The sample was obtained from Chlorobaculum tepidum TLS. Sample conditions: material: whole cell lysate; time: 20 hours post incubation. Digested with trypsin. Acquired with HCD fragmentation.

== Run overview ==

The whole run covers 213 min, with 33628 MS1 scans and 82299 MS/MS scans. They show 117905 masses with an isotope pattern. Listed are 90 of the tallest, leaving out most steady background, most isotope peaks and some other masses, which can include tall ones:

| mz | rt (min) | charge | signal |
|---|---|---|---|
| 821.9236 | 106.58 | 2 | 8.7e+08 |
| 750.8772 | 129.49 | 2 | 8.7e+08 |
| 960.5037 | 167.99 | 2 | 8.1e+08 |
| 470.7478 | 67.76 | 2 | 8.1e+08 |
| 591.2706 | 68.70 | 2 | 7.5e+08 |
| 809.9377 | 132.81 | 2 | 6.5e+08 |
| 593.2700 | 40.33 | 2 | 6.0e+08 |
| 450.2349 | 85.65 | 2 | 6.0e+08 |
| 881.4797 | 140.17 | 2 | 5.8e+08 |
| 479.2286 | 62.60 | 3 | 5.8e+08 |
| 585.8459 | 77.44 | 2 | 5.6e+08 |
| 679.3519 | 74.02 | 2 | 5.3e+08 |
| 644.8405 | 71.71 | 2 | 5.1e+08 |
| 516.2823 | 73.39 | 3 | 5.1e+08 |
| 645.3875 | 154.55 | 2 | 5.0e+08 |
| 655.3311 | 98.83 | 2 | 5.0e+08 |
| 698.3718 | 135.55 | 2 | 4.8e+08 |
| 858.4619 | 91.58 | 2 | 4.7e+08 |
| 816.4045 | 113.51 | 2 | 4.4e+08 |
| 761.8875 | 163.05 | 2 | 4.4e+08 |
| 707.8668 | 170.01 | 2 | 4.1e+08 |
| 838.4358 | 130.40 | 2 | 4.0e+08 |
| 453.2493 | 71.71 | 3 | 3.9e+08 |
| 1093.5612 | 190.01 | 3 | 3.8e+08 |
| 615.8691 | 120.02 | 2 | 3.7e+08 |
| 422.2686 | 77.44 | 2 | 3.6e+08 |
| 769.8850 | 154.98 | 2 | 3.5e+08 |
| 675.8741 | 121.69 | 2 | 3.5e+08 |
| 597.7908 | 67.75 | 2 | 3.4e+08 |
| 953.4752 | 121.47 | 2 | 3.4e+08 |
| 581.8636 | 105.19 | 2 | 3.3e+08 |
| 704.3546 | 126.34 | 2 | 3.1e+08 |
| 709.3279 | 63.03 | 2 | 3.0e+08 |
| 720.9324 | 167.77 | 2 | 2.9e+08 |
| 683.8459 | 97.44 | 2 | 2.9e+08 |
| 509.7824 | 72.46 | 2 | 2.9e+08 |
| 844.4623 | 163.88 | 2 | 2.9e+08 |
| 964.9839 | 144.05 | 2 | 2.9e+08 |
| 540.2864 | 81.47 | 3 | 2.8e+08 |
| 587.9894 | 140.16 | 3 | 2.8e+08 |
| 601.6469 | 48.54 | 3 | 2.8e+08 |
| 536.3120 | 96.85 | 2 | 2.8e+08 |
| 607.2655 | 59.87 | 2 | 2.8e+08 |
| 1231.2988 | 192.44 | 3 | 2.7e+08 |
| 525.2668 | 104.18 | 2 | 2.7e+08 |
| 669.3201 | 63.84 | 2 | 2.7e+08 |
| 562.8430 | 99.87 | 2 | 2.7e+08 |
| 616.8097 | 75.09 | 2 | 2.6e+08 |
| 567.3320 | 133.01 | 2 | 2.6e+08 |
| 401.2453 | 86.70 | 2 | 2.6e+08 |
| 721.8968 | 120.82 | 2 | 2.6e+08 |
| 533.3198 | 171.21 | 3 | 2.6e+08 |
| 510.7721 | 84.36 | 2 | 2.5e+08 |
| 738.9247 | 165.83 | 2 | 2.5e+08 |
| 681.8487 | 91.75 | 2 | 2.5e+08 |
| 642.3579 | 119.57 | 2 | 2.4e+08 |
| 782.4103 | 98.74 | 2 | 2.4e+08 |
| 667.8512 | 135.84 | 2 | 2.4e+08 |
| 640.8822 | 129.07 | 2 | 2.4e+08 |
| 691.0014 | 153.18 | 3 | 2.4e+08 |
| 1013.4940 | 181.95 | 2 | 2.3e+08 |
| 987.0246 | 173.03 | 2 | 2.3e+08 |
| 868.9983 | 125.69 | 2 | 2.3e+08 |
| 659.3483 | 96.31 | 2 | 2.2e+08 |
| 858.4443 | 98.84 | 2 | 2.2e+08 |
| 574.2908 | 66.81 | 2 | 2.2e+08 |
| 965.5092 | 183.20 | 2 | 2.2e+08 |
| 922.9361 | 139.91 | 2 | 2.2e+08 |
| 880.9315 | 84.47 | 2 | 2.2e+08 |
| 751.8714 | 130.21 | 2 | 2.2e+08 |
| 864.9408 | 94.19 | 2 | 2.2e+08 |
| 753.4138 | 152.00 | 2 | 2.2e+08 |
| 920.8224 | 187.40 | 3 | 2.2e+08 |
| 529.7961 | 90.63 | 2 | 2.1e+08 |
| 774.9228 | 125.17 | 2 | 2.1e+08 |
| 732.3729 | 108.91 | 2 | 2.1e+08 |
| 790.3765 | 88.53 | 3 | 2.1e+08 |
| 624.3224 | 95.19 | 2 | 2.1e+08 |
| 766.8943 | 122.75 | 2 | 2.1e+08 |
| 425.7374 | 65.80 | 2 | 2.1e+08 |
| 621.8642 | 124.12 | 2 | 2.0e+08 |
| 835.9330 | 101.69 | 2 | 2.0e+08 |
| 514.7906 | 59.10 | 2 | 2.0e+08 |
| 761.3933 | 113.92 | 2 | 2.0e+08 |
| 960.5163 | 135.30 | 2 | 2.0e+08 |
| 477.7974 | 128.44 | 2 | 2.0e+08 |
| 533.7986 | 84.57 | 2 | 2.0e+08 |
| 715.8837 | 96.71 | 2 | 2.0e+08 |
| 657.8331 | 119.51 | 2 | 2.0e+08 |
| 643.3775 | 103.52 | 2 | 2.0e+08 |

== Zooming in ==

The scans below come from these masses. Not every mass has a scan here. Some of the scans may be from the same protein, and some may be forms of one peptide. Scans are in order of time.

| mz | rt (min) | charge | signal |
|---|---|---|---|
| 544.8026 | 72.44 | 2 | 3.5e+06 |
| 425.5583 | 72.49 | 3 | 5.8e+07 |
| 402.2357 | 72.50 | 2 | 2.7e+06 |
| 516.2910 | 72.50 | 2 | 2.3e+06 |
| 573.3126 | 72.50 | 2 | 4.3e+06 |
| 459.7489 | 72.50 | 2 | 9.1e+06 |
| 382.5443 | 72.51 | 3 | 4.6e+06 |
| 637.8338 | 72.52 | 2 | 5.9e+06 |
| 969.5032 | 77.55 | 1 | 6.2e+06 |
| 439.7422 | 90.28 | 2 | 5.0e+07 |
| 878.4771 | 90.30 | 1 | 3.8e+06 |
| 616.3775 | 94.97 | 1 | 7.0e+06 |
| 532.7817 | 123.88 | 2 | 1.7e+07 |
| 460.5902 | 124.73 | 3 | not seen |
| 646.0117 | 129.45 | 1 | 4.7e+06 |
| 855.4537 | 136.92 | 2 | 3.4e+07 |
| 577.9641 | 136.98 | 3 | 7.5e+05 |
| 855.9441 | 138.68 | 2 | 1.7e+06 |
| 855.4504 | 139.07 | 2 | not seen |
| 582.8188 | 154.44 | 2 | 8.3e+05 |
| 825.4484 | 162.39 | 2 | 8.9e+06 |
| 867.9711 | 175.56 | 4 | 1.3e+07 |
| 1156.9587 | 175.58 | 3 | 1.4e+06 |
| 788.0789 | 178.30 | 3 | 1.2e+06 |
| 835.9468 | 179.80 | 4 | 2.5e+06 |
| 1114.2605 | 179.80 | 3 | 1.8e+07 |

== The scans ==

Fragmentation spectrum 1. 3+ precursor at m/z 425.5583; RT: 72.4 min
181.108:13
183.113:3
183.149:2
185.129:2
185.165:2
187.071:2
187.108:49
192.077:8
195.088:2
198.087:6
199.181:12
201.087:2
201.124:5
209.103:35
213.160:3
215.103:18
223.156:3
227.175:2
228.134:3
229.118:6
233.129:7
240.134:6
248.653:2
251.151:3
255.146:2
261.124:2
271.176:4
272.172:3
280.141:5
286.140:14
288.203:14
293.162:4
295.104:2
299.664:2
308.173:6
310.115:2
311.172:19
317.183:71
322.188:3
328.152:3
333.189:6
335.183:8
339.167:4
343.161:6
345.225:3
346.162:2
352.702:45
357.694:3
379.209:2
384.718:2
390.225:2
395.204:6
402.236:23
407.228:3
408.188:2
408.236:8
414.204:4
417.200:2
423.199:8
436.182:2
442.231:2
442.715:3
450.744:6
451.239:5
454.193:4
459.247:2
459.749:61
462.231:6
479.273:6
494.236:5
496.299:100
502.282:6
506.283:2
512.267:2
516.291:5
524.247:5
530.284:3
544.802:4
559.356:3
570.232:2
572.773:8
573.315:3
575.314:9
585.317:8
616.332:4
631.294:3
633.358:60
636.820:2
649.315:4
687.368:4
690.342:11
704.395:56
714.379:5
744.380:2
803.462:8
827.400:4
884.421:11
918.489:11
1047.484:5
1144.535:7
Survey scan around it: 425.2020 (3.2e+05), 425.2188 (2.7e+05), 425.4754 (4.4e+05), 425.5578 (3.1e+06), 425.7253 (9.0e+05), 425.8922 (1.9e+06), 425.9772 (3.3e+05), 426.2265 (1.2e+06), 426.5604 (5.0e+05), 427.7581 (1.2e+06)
Interpreted peaks:
181.108 → internal AH-CO
187.071 → b2
187.108 → internal DV-CO
201.124 → internal LD-CO
209.103 → internal AH
215.103 → internal DV
223.156 → internal HL-CO
228.134 → internal GGL
229.118 → internal LD
248.653 → y4 2+
251.151 → internal HL
271.176 → y2-NH3
280.141 → internal AHA
286.140 → internal GLD
288.203 → y2
308.173 → internal VAH
317.183 → y5 2+
322.188 → internal AHL
339.167 → b4-H2O
343.161 → internal GGLD
346.162 → internal HAH
352.702 → y6 2+
379.209 → internal VAHA
402.236 → y7 2+
408.236 → y3-NH3
417.200 → internal AHAH
423.199 → internal DVAH
450.744 → y8-H2O 2+
451.239 → y8-NH3 2+
454.193 → b5-H2O
459.247 → internal HAHL
459.749 → y8 2+
479.273 → y4-NH3
494.236 → b10 2+
496.299 → y4
516.291 → y9 2+
544.802 → y10 2+
573.315 → y11 2+
616.332 → y5-NH3
633.358 → y5
687.368 → y6-NH3
704.395 → y6
803.462 → y7
918.489 → y8
Peptide: EGGLDVAHAHLR (confidence 99%)
Source protein: Alpha oxoglutarate ferredoxin oxidoreductase, alpha subunit (CT0163, Q8KG07)
Likely interfering peptide: LIAEKPYGHDLESAR, 4+, precursor 425.48. Ions: b2 227.175, y3 333.189, y4 462.231, y5 575.314, y6 690.342, y7 827.400, y8 884.421, y9 1047.484, y10 1144.535

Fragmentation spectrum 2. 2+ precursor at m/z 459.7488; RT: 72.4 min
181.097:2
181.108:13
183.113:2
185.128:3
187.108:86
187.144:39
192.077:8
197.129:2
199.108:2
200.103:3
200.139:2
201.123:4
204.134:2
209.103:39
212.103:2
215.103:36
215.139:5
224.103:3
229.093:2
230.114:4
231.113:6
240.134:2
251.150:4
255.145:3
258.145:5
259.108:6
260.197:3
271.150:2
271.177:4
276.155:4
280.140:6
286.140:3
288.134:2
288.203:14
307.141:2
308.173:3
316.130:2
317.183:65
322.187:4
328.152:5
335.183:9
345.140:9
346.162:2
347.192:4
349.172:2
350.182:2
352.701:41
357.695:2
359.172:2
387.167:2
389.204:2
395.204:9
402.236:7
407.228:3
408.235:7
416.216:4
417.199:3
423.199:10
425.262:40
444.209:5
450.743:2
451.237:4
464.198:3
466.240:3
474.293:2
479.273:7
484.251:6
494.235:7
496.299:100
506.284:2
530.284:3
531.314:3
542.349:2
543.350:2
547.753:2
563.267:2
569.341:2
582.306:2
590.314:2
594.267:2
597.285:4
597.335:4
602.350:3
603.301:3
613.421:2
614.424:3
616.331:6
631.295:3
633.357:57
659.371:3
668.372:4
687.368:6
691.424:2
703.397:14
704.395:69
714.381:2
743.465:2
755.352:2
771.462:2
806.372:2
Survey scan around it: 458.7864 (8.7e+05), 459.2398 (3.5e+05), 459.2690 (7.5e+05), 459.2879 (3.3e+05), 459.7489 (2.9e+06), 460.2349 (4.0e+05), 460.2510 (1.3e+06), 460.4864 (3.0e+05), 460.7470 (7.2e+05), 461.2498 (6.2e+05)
Against scan 1, the neutral mass is about 356.17 Da lighter. The two peak together, so the shorter may have broken off the longer in the ion source. The peaks in common include scan 1's y2, y4, y5, y5 2+, y6, y6 2+ and y7 2+.
Interpreted peaks:
181.108 → internal AH-CO
187.108 → a2
209.103 → internal AH
212.103 → b4 2+
215.103 → b2
251.150 → internal HL
258.145 → a3
271.177 → y2-NH3
280.140 → internal AHA
286.140 → b3
288.203 → y2
308.173 → internal VAH
317.183 → y5 2+
322.187 → internal AHL
346.162 → internal HAH
352.701 → y6 2+
395.204 → a4
402.236 → y7 2+
408.235 → y3-NH3
417.199 → internal AHAH
423.199 → b4
425.262 → y3
450.743 → p-H2O 2+
451.237 → p-NH3 2+
466.240 → a5
479.273 → y4-NH3
494.235 → b5
496.299 → y4
603.301 → a6
616.331 → y5-NH3
631.295 → b6
633.357 → y5
687.368 → y6-NH3
704.395 → y6
Peptide: DVAHAHLR (confidence 99%)
Source protein: Alpha oxoglutarate ferredoxin oxidoreductase, alpha subunit (CT0163, Q8KG07)

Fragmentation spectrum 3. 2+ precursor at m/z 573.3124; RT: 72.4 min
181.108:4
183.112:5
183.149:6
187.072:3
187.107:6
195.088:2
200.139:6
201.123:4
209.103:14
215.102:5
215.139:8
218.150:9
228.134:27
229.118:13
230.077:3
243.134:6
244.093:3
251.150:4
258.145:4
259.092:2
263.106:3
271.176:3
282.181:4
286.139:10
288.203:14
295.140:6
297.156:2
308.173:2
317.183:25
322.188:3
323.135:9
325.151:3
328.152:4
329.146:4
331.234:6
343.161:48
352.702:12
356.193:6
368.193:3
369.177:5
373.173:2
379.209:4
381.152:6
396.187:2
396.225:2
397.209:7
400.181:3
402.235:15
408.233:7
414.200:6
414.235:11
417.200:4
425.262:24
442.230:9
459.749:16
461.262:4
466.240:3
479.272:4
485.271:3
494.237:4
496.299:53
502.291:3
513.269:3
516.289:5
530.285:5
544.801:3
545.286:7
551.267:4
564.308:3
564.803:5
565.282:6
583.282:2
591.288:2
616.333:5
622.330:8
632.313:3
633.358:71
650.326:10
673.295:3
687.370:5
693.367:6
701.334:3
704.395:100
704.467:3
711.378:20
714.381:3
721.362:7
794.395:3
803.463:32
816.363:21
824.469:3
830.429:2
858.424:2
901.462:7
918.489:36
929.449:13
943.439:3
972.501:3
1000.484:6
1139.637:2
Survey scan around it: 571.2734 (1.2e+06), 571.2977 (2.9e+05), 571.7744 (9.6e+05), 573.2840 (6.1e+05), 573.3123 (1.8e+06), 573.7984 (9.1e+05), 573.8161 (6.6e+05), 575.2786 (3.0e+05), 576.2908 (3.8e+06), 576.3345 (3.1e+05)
Relative to scan 1, the neutral mass is about 129.04 Da lighter. The two peak together, so the shorter may have broken off the longer in the ion source. The peaks in common include that scan's y6, y6 2+, y7, y7 2+, y8, y8 2+, y9 2+ and y10 2+.
Interpreted peaks:
181.108 → internal AH-CO
187.107 → internal DV-CO
200.139 → a3
201.123 → internal LD-CO
209.103 → internal AH
215.102 → internal DV
228.134 → b3
229.118 → internal LD
251.150 → internal HL
271.176 → y2-NH3
286.139 → internal GLD
288.203 → y2
308.173 → internal VAH
317.183 → y5 2+
322.188 → internal AHL
325.151 → b4-H2O
343.161 → b4
352.702 → y6 2+
379.209 → internal VAHA
402.235 → y7 2+
408.233 → y3-NH3
414.235 → a5
417.200 → internal AHAH
425.262 → y3
442.230 → b5
459.749 → y8 2+
479.272 → y4-NH3
485.271 → a6
496.299 → y4
513.269 → b6
516.289 → y9 2+
544.801 → y10 2+
564.308 → p-H2O 2+
564.803 → p-NH3 2+
616.333 → y5-NH3
622.330 → a7
632.313 → b7-H2O
633.358 → y5
650.326 → b7
687.370 → y6-NH3
693.367 → a8
704.395 → y6
721.362 → b8
803.463 → y7
830.429 → a9
858.424 → b9
901.462 → y8-NH3
918.489 → y8
Peptide: GGLDVAHAHLR (confidence 99%)
Source protein: Alpha oxoglutarate ferredoxin oxidoreductase, alpha subunit (CT0163, Q8KG07)

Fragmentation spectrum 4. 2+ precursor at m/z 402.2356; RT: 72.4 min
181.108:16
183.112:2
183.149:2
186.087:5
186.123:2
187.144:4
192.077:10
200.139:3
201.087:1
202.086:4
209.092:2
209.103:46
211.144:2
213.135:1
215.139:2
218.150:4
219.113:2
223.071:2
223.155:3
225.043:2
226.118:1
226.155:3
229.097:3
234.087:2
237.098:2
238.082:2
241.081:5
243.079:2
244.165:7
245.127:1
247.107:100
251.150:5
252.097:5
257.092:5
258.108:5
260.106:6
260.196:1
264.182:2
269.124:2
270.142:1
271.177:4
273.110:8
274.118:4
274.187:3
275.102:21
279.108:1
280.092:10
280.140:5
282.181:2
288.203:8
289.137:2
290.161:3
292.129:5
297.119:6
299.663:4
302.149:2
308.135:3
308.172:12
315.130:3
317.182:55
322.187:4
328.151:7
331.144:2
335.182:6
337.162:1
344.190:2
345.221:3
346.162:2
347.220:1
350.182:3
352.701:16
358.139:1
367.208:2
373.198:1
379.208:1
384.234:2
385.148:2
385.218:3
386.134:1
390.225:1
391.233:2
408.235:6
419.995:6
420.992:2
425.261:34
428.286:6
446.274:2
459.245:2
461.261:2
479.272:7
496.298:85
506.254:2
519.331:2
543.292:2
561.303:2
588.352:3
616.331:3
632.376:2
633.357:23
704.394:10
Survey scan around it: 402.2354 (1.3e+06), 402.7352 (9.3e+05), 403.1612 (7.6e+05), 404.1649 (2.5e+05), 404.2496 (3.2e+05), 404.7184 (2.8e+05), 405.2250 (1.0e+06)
Against scan 2, the neutral mass is about 115.03 Da lighter. The two peak together, so the shorter may have broken off the longer in the ion source. Shared peaks include scan 2's y2, y3, y4, y5, y5 2+, y6 and y6 2+. Moved by the same mass: scan 2's b4 to 308.172 (b3 here), b5 to 379.208 (b4 here).
Interpreted peaks:
271.177 → y2-NH3
280.140 → internal AHA
288.203 → y2
290.161 → b3-H2O
308.172 → b3
317.182 → y5 2+
322.187 → internal AHL
344.190 → y6-NH3 2+
346.162 → internal HAH
352.701 → y6 2+
379.208 → b4
408.235 → y3-NH3
425.261 → y3
459.245 → internal HAHL
479.272 → y4-NH3
496.298 → y4
616.331 → y5-NH3
633.357 → y5
704.394 → y6
Peptide: VAHAHLR (confidence 98%)
Source protein: Alpha oxoglutarate ferredoxin oxidoreductase, alpha subunit (CT0163, Q8KG07)

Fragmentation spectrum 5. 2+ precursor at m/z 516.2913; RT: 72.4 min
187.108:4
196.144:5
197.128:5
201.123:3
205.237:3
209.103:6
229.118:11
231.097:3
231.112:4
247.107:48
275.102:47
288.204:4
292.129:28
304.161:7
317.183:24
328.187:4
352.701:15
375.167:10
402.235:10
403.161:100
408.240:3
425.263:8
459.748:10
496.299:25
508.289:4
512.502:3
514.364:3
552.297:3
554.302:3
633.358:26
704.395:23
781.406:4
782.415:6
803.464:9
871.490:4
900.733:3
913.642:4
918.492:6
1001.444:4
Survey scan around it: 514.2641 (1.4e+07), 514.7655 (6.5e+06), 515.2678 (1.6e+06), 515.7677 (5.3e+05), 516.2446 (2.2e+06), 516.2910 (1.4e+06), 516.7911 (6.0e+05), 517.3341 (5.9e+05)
Relative to scan 2, this peptide measures about 113.08 Da heavier. The two peak together, so the shorter may have broken off the longer in the ion source. Recurring here: that scan's y2, y3, y4, y5, y5 2+, y6, y6 2+ and y7 2+. Shifted by that mass: that scan's b2 to 328.187 (b3 here).
Interpreted peaks:
201.123 → a2
229.118 → b2
288.204 → y2
304.161 → b6 2+
317.183 → y5 2+
328.187 → b3
352.701 → y6 2+
402.235 → y7 2+
408.240 → y3-NH3
425.263 → y3
459.748 → y8 2+
496.299 → y4
633.358 → y5
704.395 → y6
803.464 → y7
918.492 → y8
Peptide: LDVAHAHLR (confidence 99%)
Source protein: Alpha oxoglutarate ferredoxin oxidoreductase, alpha subunit (CT0163, Q8KG07)

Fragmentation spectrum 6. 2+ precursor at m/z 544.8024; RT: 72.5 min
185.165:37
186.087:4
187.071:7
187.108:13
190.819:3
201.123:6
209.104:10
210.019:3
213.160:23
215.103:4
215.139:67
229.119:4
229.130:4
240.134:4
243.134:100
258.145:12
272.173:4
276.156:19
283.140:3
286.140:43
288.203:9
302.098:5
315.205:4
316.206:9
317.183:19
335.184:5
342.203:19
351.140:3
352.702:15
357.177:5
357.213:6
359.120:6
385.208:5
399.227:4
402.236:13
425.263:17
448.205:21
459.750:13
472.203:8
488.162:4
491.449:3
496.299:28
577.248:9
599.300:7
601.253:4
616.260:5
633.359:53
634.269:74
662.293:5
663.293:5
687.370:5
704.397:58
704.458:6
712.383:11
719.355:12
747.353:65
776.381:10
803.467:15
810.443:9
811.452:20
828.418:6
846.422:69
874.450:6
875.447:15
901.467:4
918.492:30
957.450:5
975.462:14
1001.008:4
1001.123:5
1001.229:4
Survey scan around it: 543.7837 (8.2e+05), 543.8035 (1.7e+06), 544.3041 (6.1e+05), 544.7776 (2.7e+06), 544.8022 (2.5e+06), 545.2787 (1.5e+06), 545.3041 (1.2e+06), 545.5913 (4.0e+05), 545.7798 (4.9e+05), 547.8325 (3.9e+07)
Relative to scan 3, the neutral mass is about 57.02 Da lighter. The peaks in common include that scan's y5, y5 2+, y6, y6 2+, y7, y7 2+, y8 and y8 2+. Shifted by that mass: scan 3's b4 to 286.140 (b3 here), b5 to 385.208 (b4 here).
Interpreted peaks:
258.145 → a3
286.140 → b3
288.203 → y2
317.183 → y5 2+
352.702 → y6 2+
357.213 → a4
385.208 → b4
399.227 → internal LDVA
402.236 → y7 2+
425.263 → y3
459.750 → y8 2+
496.299 → y4
633.359 → y5
687.370 → y6-NH3
704.397 → y6
803.467 → y7
901.467 → y8-NH3
918.492 → y8
Peptide: GLDVAHAHLR (confidence 99%)
Source protein: Alpha oxoglutarate ferredoxin oxidoreductase, alpha subunit (CT0163, Q8KG07)

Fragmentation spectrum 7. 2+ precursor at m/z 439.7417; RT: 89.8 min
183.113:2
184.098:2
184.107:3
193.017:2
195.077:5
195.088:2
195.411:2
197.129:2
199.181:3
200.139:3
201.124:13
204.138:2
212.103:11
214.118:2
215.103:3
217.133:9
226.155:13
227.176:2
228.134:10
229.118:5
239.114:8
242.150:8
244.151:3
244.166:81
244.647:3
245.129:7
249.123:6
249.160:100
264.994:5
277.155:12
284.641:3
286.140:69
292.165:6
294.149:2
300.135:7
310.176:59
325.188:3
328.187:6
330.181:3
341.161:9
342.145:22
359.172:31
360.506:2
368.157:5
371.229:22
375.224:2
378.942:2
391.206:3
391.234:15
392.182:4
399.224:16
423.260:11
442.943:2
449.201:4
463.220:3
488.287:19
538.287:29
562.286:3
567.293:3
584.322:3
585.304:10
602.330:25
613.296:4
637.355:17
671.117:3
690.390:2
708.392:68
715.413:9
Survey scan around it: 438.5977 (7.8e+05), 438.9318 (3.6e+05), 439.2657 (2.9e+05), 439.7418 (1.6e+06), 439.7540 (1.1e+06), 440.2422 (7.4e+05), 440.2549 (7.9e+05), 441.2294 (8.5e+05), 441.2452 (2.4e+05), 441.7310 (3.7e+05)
Interpreted peaks:
226.155 → y2-H2O
244.166 → y2
244.647 → y4 2+
249.160 → a2
277.155 → b2
325.188 → internal INP
359.172 → internal NPF
391.234 → y3
488.287 → y4
585.304 → y5-NH3
602.330 → y5
715.413 → y6
Peptide: YINPFPK (confidence 99%)
Source protein: Alpha oxoglutarate ferredoxin oxidoreductase, alpha subunit (CT0163, Q8KG07)
Likely interfering peptide: GIAVDIYK, 2+, precursor 439.75. Ions: b3 242.150, y2 310.176, y3 423.260, y4 538.287, y5 637.355, y6 708.392

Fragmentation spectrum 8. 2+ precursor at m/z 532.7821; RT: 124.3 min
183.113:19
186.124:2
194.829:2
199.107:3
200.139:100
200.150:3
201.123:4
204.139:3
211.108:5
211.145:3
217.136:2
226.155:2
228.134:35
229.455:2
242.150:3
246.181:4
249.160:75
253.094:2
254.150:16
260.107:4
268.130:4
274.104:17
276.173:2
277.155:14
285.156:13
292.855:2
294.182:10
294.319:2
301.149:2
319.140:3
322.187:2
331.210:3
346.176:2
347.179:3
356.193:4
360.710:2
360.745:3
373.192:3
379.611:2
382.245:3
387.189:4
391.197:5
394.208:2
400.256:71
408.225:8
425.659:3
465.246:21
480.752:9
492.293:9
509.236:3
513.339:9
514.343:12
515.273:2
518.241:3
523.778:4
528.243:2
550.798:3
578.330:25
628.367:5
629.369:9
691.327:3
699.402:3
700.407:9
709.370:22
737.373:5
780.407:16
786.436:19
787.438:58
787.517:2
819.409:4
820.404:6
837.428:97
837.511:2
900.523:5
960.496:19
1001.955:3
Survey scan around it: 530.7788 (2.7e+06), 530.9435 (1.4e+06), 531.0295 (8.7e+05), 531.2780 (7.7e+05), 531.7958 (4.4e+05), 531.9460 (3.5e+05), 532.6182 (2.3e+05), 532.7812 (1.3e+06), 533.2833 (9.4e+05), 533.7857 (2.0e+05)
Interpreted peaks:
200.139 → a2
211.108 → b2-NH3
228.134 → b2
242.150 → internal LGA
260.107 → internal GAM
268.130 → b3-NH3
276.173 → y2-H2O
277.155 → y2-NH3
285.156 → b3
294.182 → y2
319.140 → internal GNF
356.193 → b4
373.192 → internal LGAM
391.197 → y3-NH3
408.225 → y3
465.246 → y4
523.778 → p-H2O 2+
578.330 → y5
709.370 → y6
780.407 → y7
820.404 → y8-NH3
837.428 → y8
Peptide: NLGAMLGNFK (confidence 99%)
Source protein: Alpha oxoglutarate ferredoxin oxidoreductase, alpha subunit (CT0163, Q8KG07)

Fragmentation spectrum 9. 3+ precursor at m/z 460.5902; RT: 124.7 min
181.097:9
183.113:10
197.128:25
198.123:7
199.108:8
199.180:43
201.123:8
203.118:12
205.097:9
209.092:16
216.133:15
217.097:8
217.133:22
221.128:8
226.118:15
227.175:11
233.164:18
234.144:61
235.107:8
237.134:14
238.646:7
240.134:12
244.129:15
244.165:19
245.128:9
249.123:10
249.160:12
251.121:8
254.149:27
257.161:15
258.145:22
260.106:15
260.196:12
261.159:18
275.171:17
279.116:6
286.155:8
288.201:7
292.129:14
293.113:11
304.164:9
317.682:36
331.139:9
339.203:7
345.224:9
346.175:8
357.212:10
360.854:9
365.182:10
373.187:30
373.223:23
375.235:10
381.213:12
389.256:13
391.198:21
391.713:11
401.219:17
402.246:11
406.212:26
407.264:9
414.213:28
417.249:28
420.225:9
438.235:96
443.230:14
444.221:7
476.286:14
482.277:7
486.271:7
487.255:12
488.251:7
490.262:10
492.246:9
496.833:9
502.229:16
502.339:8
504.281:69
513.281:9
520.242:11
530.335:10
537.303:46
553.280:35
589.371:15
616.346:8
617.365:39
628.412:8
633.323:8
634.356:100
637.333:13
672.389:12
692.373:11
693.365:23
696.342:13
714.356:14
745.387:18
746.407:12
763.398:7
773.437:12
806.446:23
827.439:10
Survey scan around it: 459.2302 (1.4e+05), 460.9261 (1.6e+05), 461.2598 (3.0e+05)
Interpreted peaks:
216.133 → a2
226.118 → b2-H2O
234.144 → y2
244.129 → b2
254.149 → internal PVG
292.129 → internal GFS
304.164 → internal VGF
317.682 → y6 2+
373.187 → b3-H2O
381.213 → y3
389.256 → internal KFL
391.198 → b3
401.219 → internal PVGF
420.225 → y4-H2O
438.235 → y4
476.286 → a4
486.271 → b4-H2O
487.255 → b4-NH3
488.251 → internal PVGFS
502.339 → internal KFLI
504.281 → b4
537.303 → y5
589.371 → a5
616.346 → y6-H2O
617.365 → b5
634.356 → y6
745.387 → y7-H2O
746.407 → b6
763.398 → y7
Peptide: DKFLIEPVGFSK (confidence 99%)
Source protein: Alpha oxoglutarate ferredoxin oxidoreductase, alpha subunit (CT0163, Q8KG07)

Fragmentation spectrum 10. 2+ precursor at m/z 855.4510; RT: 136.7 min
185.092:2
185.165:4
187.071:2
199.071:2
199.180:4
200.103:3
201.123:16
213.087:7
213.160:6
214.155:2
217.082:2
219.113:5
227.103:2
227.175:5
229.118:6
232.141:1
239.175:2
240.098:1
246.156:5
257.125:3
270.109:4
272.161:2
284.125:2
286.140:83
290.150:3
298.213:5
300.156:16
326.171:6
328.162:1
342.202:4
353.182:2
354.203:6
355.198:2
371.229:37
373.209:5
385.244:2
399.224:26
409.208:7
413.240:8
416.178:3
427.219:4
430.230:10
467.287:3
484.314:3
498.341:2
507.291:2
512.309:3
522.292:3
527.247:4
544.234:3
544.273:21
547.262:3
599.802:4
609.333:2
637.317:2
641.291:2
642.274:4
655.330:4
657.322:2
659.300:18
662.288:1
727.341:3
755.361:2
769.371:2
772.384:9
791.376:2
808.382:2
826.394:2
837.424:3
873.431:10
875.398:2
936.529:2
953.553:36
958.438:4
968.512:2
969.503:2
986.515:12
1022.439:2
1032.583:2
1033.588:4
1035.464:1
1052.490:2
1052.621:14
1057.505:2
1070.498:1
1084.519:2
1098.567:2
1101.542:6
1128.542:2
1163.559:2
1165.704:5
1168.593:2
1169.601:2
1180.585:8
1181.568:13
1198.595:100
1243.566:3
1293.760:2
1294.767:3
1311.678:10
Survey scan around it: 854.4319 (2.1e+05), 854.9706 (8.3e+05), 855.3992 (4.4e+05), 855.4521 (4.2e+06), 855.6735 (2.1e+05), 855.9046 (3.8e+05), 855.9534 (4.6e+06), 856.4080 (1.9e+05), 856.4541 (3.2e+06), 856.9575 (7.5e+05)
Interpreted peaks:
185.092 → internal PD-CO
187.071 → internal AD
199.180 → internal II-CO
201.123 → internal DI-CO
213.087 → internal PD
227.103 → internal PE
227.175 → internal II
229.118 → internal DI
284.125 → internal GPE
286.140 → b3
300.156 → internal ADI
326.171 → internal IPD
342.202 → internal DII
355.198 → y3-H2O
371.229 → a4
373.209 → y3
399.224 → b4
413.240 → internal ADII
427.219 → internal PDLT
430.230 → y4
484.314 → a5
512.309 → b5
527.247 → y5-NH3
544.273 → y5
599.802 → y11 2+
641.291 → y6-H2O
642.274 → y6-NH3
655.330 → internal PDLTID
659.300 → y6
755.361 → y7-NH3
772.384 → y7
873.431 → y8
968.512 → y9-H2O
986.515 → y9
1033.588 → b10-H2O
1084.519 → y10-NH3
1101.542 → y10
1180.585 → y11-H2O
1181.568 → y11-NH3
1198.595 → y11
1311.678 → y12
Peptide: VADIIPDLTIDNGPEK (confidence 99%)
Source protein: Alpha oxoglutarate ferredoxin oxidoreductase, alpha subunit (CT0163, Q8KG07)
Likely interfering peptide: DTAQQIVPGVQNLIGR, 2+, precursor 854.97. Ions: b2 217.082, y2 232.141, b4 416.178, b5 544.234, b6 657.322, y9 953.553, y10 1052.621, y11 1165.704, y12 1293.760

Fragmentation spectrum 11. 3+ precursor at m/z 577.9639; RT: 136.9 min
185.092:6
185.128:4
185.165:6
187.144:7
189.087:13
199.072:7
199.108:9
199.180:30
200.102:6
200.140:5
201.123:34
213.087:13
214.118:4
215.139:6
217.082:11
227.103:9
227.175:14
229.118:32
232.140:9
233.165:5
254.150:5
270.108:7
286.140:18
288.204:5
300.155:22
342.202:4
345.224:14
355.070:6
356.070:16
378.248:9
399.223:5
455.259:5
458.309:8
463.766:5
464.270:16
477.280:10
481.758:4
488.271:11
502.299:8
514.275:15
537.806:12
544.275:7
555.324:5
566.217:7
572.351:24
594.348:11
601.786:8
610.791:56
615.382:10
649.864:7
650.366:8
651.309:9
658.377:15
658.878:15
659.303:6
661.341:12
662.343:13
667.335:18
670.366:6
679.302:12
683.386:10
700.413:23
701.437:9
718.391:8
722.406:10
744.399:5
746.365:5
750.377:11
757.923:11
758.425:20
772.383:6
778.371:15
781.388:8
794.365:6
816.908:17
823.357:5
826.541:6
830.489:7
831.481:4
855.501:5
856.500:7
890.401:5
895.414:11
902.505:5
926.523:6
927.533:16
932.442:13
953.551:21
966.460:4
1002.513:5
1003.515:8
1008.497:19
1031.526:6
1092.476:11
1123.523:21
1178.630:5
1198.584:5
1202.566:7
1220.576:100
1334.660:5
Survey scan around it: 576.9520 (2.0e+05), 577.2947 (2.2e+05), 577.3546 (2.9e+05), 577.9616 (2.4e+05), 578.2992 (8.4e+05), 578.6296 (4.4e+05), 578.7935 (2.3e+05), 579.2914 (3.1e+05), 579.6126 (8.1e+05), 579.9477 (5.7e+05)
Relative to scan 10, the neutral mass is about 21.98 Da heavier. The peaks in common include that scan's b3, b4 and y5. Shifted by that mass: scan 10's y7 to 794.365, y8 to 895.414, y9 to 1008.497, y10 to 1123.523, y11 to 1220.576.
Interpreted peaks:
286.140 → b3
300.155 → internal ADI
342.202 → internal DII
399.223 → b4
544.275 → y5
601.786 → y11-H2O 2+
610.791 → y11 2+
667.335 → y12 2+
772.383 → y14-H2O 2+
781.388 → y14 2+
794.365 → y7
816.908 → y15 2+
895.414 → y8
1008.497 → y9
1123.523 → y10
1202.566 → y11-H2O
1220.576 → y11
Peptide: VADIIPDLTIDNGPEK with a sodium ion in place of a proton (+21.982 Da); the site is not settled (confidence 90%)
Source protein: Alpha oxoglutarate ferredoxin oxidoreductase, alpha subunit (CT0163, Q8KG07)

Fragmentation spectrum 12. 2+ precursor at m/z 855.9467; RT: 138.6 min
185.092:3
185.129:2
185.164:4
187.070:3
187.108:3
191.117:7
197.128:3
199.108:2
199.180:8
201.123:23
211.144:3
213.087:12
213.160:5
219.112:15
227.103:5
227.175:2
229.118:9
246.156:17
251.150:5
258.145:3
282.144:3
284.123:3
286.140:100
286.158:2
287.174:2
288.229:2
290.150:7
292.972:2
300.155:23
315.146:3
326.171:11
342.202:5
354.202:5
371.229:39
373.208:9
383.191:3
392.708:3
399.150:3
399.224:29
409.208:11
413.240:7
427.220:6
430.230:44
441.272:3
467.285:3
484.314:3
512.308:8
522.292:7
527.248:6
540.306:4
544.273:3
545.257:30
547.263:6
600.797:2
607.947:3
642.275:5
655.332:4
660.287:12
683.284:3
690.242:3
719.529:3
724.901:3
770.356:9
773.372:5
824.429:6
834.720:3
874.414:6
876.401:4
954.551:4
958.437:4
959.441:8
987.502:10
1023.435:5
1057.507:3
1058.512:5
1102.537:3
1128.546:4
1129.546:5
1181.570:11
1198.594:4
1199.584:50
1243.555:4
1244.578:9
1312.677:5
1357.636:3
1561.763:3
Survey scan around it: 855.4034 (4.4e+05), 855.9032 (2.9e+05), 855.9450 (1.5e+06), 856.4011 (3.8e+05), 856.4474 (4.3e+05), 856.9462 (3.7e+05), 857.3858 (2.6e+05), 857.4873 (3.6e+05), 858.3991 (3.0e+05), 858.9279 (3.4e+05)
Compared with scan 10, this peptide measures about 0.99 Da heavier. Recurring here: that scan's b3, b4, b5, y3 and y4. Shifted by that mass: that scan's y5 to 545.257, y6 to 660.287, y7 to 773.372, y8 to 874.414, y9 to 987.502.
Interpreted peaks:
185.092 → internal PD-CO
187.070 → internal AD
199.108 → internal PE-CO
199.180 → internal II-CO
201.123 → internal DI-CO
211.144 → internal IP
213.087 → internal PD
227.103 → internal PE
227.175 → internal II
229.118 → internal DI
258.145 → a3
284.123 → internal GPE
286.140 → b3
300.155 → internal ADI
326.171 → internal IPD
342.202 → internal DII
371.229 → a4
373.208 → y3
399.150 → internal N(+0.98)GPE
399.224 → b4
413.240 → internal ADII
427.220 → internal PDLT
430.230 → y4
484.314 → a5
512.308 → b5
527.248 → y5-H2O
540.306 → internal PDLTI
545.257 → y5
642.275 → y6-H2O
655.332 → internal PDLTID
660.287 → y6
773.372 → y7
874.414 → y8
987.502 → y9
1102.537 → y10
1181.570 → y11-H2O
1199.584 → y11
1312.677 → y12
Peptide: VADIIPDLTIDN(+0.98)GPEK (confidence 99%)
Source protein: Alpha oxoglutarate ferredoxin oxidoreductase, alpha subunit (CT0163, Q8KG07)

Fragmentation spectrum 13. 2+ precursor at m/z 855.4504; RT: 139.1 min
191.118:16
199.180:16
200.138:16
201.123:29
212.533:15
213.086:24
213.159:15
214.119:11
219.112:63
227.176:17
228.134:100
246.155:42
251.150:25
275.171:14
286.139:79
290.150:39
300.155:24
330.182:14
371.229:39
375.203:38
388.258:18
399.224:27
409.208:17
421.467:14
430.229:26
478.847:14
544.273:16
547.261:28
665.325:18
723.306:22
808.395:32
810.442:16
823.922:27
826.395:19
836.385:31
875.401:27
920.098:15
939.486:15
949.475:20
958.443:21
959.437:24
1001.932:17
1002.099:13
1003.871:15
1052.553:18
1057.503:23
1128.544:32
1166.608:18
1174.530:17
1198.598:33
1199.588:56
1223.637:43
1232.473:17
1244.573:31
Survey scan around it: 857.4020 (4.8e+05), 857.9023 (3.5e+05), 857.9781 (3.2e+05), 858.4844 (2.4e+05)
The same precursor as scan 10, but 2 min later. The peaks in common include that scan's b3, b4, y4, y5 and y11.
Interpreted peaks:
286.139 → b3
371.229 → a4
399.224 → b4
430.229 → y4
544.273 → y5
1198.598 → y11
Peptide: VADIIPDLTIDNGPEK (confidence 90%)
Source protein: Alpha oxoglutarate ferredoxin oxidoreductase, alpha subunit (CT0163, Q8KG07)

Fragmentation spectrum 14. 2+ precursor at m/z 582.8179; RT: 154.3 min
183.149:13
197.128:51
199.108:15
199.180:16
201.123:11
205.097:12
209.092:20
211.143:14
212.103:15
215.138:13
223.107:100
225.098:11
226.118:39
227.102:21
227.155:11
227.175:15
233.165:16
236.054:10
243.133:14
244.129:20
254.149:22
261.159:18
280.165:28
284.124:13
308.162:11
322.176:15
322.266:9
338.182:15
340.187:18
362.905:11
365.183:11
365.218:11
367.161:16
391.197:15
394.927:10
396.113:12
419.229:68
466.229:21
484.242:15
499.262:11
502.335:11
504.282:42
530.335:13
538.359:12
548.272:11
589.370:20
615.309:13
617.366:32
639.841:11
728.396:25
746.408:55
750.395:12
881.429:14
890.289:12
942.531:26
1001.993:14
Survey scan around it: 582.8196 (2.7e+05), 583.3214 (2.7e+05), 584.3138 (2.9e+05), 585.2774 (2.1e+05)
Relative to scan 9, the neutral mass is about 215.13 Da lighter. Shared peaks include that scan's b2, b3, b4, b5 and b6. Moved by the same mass: scan 9's y4 to 223.107 (y2 here), y5 to 322.176 (y3 here), y6 to 419.229 (y4 here), y7 to 548.272 (y5 here).
Interpreted peaks:
197.128 → internal PV
199.180 → internal LI-CO
205.097 → y2-H2O
215.138 → internal IE-CO
223.107 → y2
226.118 → b2-H2O
227.102 → b2-NH3
227.175 → internal LI
233.165 → internal FL-CO
243.133 → internal IE
244.129 → b2
254.149 → internal PVG
261.159 → internal FL
322.176 → y3
340.187 → internal IEP
391.197 → b3
419.229 → y4
502.335 → internal KFLI
504.282 → b4
548.272 → y5
589.370 → a5
617.366 → b5
728.396 → b6-H2O
746.408 → b6
942.531 → b8
Peptide: DKFLIEPVGF (confidence 99%)
Source protein: Alpha oxoglutarate ferredoxin oxidoreductase, alpha subunit (CT0163, Q8KG07)

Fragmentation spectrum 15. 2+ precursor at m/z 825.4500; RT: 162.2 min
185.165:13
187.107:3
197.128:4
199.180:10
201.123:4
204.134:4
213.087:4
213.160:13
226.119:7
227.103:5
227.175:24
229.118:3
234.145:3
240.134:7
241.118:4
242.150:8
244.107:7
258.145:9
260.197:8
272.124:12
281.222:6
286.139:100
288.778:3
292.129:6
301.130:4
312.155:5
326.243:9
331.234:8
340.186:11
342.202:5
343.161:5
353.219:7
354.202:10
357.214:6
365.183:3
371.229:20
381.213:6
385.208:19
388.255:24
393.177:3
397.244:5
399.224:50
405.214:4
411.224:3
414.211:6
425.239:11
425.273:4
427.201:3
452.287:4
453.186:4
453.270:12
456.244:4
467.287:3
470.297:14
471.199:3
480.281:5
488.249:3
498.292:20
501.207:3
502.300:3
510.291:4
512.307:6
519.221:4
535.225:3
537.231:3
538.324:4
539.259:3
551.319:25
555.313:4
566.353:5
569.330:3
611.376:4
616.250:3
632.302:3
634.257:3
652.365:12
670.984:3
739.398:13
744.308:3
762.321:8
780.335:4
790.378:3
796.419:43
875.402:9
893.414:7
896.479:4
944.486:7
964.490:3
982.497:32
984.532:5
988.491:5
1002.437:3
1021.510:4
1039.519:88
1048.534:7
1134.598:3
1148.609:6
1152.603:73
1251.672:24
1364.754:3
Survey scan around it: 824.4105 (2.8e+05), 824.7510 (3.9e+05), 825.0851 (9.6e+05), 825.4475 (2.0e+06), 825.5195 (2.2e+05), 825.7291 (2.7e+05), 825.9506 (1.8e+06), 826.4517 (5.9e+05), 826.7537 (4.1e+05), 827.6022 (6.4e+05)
Interpreted peaks:
185.165 → internal LV-CO
199.180 → internal LL-CO
201.123 → internal DL-CO
213.160 → internal LV
227.175 → internal LL
229.118 → internal DL
242.150 → internal GAI
244.107 → internal GW
258.145 → a3
260.197 → y2
286.139 → b3
292.129 → internal YGA
301.130 → internal GWG
326.243 → internal LLV
331.234 → y3
342.202 → internal DLL
371.229 → y4-NH3
381.213 → b4-H2O
388.255 → y4
393.177 → internal TYGA
399.224 → b4
405.214 → internal YGAI
414.211 → internal LGWG
470.297 → a5
480.281 → b5-H2O
498.292 → b5
551.319 → y5
611.376 → b6
652.365 → y6
739.398 → y7
796.419 → y8
964.490 → y9-H2O
982.497 → y9
1021.510 → y10-H2O
1039.519 → y10
1134.598 → y11-H2O
1152.603 → y11
1251.672 → y12
1364.754 → y13
Peptide: GDLLVLGWGSTYGAIK (confidence 99%)
Source protein: Alpha oxoglutarate ferredoxin oxidoreductase, alpha subunit (CT0163, Q8KG07)

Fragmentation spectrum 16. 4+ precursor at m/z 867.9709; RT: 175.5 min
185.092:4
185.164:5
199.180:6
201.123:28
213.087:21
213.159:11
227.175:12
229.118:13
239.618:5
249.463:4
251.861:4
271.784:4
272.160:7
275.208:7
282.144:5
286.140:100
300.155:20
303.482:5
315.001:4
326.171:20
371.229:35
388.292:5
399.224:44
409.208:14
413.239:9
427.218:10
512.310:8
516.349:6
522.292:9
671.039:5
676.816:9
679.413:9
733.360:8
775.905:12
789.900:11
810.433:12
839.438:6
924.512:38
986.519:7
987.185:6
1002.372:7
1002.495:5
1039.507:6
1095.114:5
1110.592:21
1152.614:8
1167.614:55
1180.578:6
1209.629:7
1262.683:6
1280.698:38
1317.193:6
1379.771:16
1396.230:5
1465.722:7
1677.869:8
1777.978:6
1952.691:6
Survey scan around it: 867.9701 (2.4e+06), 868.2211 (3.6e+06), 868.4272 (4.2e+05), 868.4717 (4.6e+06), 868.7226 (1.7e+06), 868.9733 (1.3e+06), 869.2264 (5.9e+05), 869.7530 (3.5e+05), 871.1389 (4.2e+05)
Against scan 10, this peptide measures about 1758.97 Da heavier. Shared peaks include that scan's b3, b4 and b5.
Interpreted peaks:
185.092 → internal PD-CO
185.164 → internal LV-CO
199.180 → internal II-CO
201.123 → internal DI-CO
213.087 → internal PD
213.159 → internal LV
227.175 → internal II
229.118 → internal DI
275.208 → y2
286.140 → b3
300.155 → internal ADI
326.171 → internal IPD
371.229 → a4
388.292 → y3
399.224 → b4
413.239 → internal ADII
427.218 → internal PDLT
512.310 → b5
516.349 → y5
679.413 → y6
924.512 → y9
986.519 → y28 3+
1095.114 → y21 2+
1110.592 → y10
1167.614 → y11
1209.629 → y23 2+
1379.771 → y13
1777.978 → y17
Peptide: VADIIPDLTIDNGPEKGDLLVLGWGSTYGAIKK (confidence 90%)
Source protein: Alpha oxoglutarate ferredoxin oxidoreductase, alpha subunit (CT0163, Q8KG07)

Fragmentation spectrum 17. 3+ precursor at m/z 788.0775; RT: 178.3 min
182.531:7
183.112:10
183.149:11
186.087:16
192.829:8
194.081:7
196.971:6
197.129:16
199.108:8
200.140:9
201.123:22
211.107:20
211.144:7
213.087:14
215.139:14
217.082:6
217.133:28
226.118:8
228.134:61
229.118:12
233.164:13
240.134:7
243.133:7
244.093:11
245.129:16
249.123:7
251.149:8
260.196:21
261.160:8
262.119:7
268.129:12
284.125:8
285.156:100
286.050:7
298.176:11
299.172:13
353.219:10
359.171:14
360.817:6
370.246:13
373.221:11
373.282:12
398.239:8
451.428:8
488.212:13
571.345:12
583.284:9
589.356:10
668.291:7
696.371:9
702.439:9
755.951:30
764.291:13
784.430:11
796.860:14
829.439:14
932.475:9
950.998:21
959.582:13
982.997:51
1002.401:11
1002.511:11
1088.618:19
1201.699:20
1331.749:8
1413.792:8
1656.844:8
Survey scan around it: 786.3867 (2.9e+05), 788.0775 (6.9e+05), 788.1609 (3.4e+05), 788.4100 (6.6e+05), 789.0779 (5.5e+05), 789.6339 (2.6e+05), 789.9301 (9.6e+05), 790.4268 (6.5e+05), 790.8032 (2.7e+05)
Interpreted peaks:
200.140 → a2
211.107 → b2-NH3
228.134 → b2
260.196 → y2
268.129 → b3-NH3
285.156 → b3
299.172 → internal QGL
359.171 → internal PFN
370.246 → a4
373.282 → y3
398.239 → b4
488.212 → internal PFNE
571.345 → y5-H2O
589.356 → y5
702.439 → y6
764.291 → internal PFNEM(+15.99)E
950.998 → y16-CH4SO 2+
959.582 → y8
982.997 → y16 2+
1088.618 → y9
1201.699 → y10
Peptide: VQGLPFNEM(+15.99)EIEEKITDILK (confidence 99%)
Source protein: Alpha oxoglutarate ferredoxin oxidoreductase, alpha subunit (CT0163, Q8KG07)

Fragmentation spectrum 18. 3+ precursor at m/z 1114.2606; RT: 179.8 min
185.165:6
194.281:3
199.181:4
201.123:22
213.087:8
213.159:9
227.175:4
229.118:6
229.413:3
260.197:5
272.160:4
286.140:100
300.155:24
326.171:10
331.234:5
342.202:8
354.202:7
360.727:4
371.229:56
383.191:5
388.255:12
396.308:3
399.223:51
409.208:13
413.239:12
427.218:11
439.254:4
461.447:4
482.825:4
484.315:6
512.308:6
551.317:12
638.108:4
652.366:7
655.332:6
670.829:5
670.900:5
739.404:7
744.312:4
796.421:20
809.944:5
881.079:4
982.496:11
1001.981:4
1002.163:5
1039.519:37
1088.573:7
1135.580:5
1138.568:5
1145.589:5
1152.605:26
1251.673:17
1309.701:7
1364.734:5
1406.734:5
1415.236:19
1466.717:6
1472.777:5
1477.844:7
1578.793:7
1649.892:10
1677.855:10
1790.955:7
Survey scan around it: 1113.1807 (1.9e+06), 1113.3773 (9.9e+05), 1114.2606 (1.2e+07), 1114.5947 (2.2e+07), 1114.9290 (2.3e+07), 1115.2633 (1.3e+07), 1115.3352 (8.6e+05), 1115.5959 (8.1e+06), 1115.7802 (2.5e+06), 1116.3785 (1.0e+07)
Compared with scan 16, this peptide measures about 128.09 Da lighter. Shared peaks include that scan's b3, b4 and b5. Shifted by that mass: that scan's y3 to 260.197 (y2 here), y5 to 388.255 (y4 here), y6 to 551.317 (y5 here), y9 to 796.421 (y8 here), y10 to 982.496 (y9 here).
Interpreted peaks:
185.165 → internal LV-CO
199.181 → internal II-CO
201.123 → internal DI-CO
213.087 → internal PD
213.159 → internal LV
227.175 → internal II
229.118 → internal DI
260.197 → y2
286.140 → b3
300.155 → internal ADI
326.171 → internal IPD
331.234 → y3
342.202 → internal DII
371.229 → y4-NH3
388.255 → y4
399.223 → b4
413.239 → internal ADII
427.218 → internal PDLT
439.254 → internal DIIP
484.315 → a5
512.308 → b5
551.317 → y5
652.366 → y6
655.332 → internal PDLTID
739.404 → y7
796.421 → y8
982.496 → y9
1039.519 → y10
1135.580 → y11-NH3
1145.589 → y22 2+
1152.605 → y11
1251.673 → y12
1406.734 → y27-NH3 2+
1415.236 → y27 2+
1477.844 → y14
1649.892 → y16
Peptide: VADIIPDLTIDNGPEKGDLLVLGWGSTYGAIK (confidence 99%)
Source protein: Alpha oxoglutarate ferredoxin oxidoreductase, alpha subunit (CT0163, Q8KG07)

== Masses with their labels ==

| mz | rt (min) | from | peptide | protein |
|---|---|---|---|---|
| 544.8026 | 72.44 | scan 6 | GLDVAHAHLR | Alpha oxoglutarate ferredoxin oxidoreductase, alpha subunit (Q8KG07) |
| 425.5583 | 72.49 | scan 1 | EGGLDVAHAHLR | Alpha oxoglutarate ferredoxin oxidoreductase, alpha subunit (Q8KG07) |
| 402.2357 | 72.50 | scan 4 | VAHAHLR | Alpha oxoglutarate ferredoxin oxidoreductase, alpha subunit (Q8KG07) |
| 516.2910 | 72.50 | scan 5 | LDVAHAHLR | Alpha oxoglutarate ferredoxin oxidoreductase, alpha subunit (Q8KG07) |
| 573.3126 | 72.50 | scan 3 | GGLDVAHAHLR | Alpha oxoglutarate ferredoxin oxidoreductase, alpha subunit (Q8KG07) |
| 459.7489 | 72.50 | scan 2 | DVAHAHLR | Alpha oxoglutarate ferredoxin oxidoreductase, alpha subunit (Q8KG07) |
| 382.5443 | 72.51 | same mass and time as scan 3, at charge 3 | GGLDVAHAHLR | Alpha oxoglutarate ferredoxin oxidoreductase, alpha subunit (Q8KG07) |
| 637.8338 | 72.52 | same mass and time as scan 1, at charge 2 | EGGLDVAHAHLR | Alpha oxoglutarate ferredoxin oxidoreductase, alpha subunit (Q8KG07) |
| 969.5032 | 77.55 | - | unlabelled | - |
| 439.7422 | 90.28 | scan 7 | YINPFPK | Alpha oxoglutarate ferredoxin oxidoreductase, alpha subunit (Q8KG07) |
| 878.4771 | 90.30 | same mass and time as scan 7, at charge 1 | YINPFPK | Alpha oxoglutarate ferredoxin oxidoreductase, alpha subunit (Q8KG07) |
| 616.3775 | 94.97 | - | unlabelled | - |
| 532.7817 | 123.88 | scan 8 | NLGAMLGNFK | Alpha oxoglutarate ferredoxin oxidoreductase, alpha subunit (Q8KG07) |
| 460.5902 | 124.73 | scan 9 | DKFLIEPVGFSK | Alpha oxoglutarate ferredoxin oxidoreductase, alpha subunit (Q8KG07) |
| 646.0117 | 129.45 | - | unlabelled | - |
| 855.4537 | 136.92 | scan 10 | VADIIPDLTIDNGPEK | Alpha oxoglutarate ferredoxin oxidoreductase, alpha subunit (Q8KG07) |
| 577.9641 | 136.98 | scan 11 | VADIIPDLTIDNGPEK plus a sodium ion in place of a proton (+21.982 Da), site not determined | Alpha oxoglutarate ferredoxin oxidoreductase, alpha subunit (Q8KG07) |
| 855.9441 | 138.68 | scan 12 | VADIIPDLTIDN(+0.98)GPEK | Alpha oxoglutarate ferredoxin oxidoreductase, alpha subunit (Q8KG07) |
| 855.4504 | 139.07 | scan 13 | VADIIPDLTIDNGPEK | Alpha oxoglutarate ferredoxin oxidoreductase, alpha subunit (Q8KG07) |
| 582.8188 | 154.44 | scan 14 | DKFLIEPVGF | Alpha oxoglutarate ferredoxin oxidoreductase, alpha subunit (Q8KG07) |
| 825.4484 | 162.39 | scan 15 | GDLLVLGWGSTYGAIK | Alpha oxoglutarate ferredoxin oxidoreductase, alpha subunit (Q8KG07) |
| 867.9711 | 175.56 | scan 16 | VADIIPDLTIDNGPEKGDLLVLGWGSTYGAIKK | Alpha oxoglutarate ferredoxin oxidoreductase, alpha subunit (Q8KG07) |
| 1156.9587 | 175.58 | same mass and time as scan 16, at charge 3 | VADIIPDLTIDNGPEKGDLLVLGWGSTYGAIKK | Alpha oxoglutarate ferredoxin oxidoreductase, alpha subunit (Q8KG07) |
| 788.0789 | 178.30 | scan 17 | VQGLPFNEM(+15.99)EIEEKITDILK | Alpha oxoglutarate ferredoxin oxidoreductase, alpha subunit (Q8KG07) |
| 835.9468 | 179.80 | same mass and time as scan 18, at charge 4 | VADIIPDLTIDNGPEKGDLLVLGWGSTYGAIK | Alpha oxoglutarate ferredoxin oxidoreductase, alpha subunit (Q8KG07) |
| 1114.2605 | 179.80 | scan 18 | VADIIPDLTIDNGPEKGDLLVLGWGSTYGAIK | Alpha oxoglutarate ferredoxin oxidoreductase, alpha subunit (Q8KG07) |

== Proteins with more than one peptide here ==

- Scans 1, 2, 3, 4, 5, 6, 7, 8, 9, 10, 11, 12, 13, 14, 15, 16, 17 and 18: 15 peptides of Alpha oxoglutarate ferredoxin oxidoreductase, alpha subunit (CT0163, Q8KG07). These scans cover residues 509-541, 548-576 and 594-625 of its 627 residues.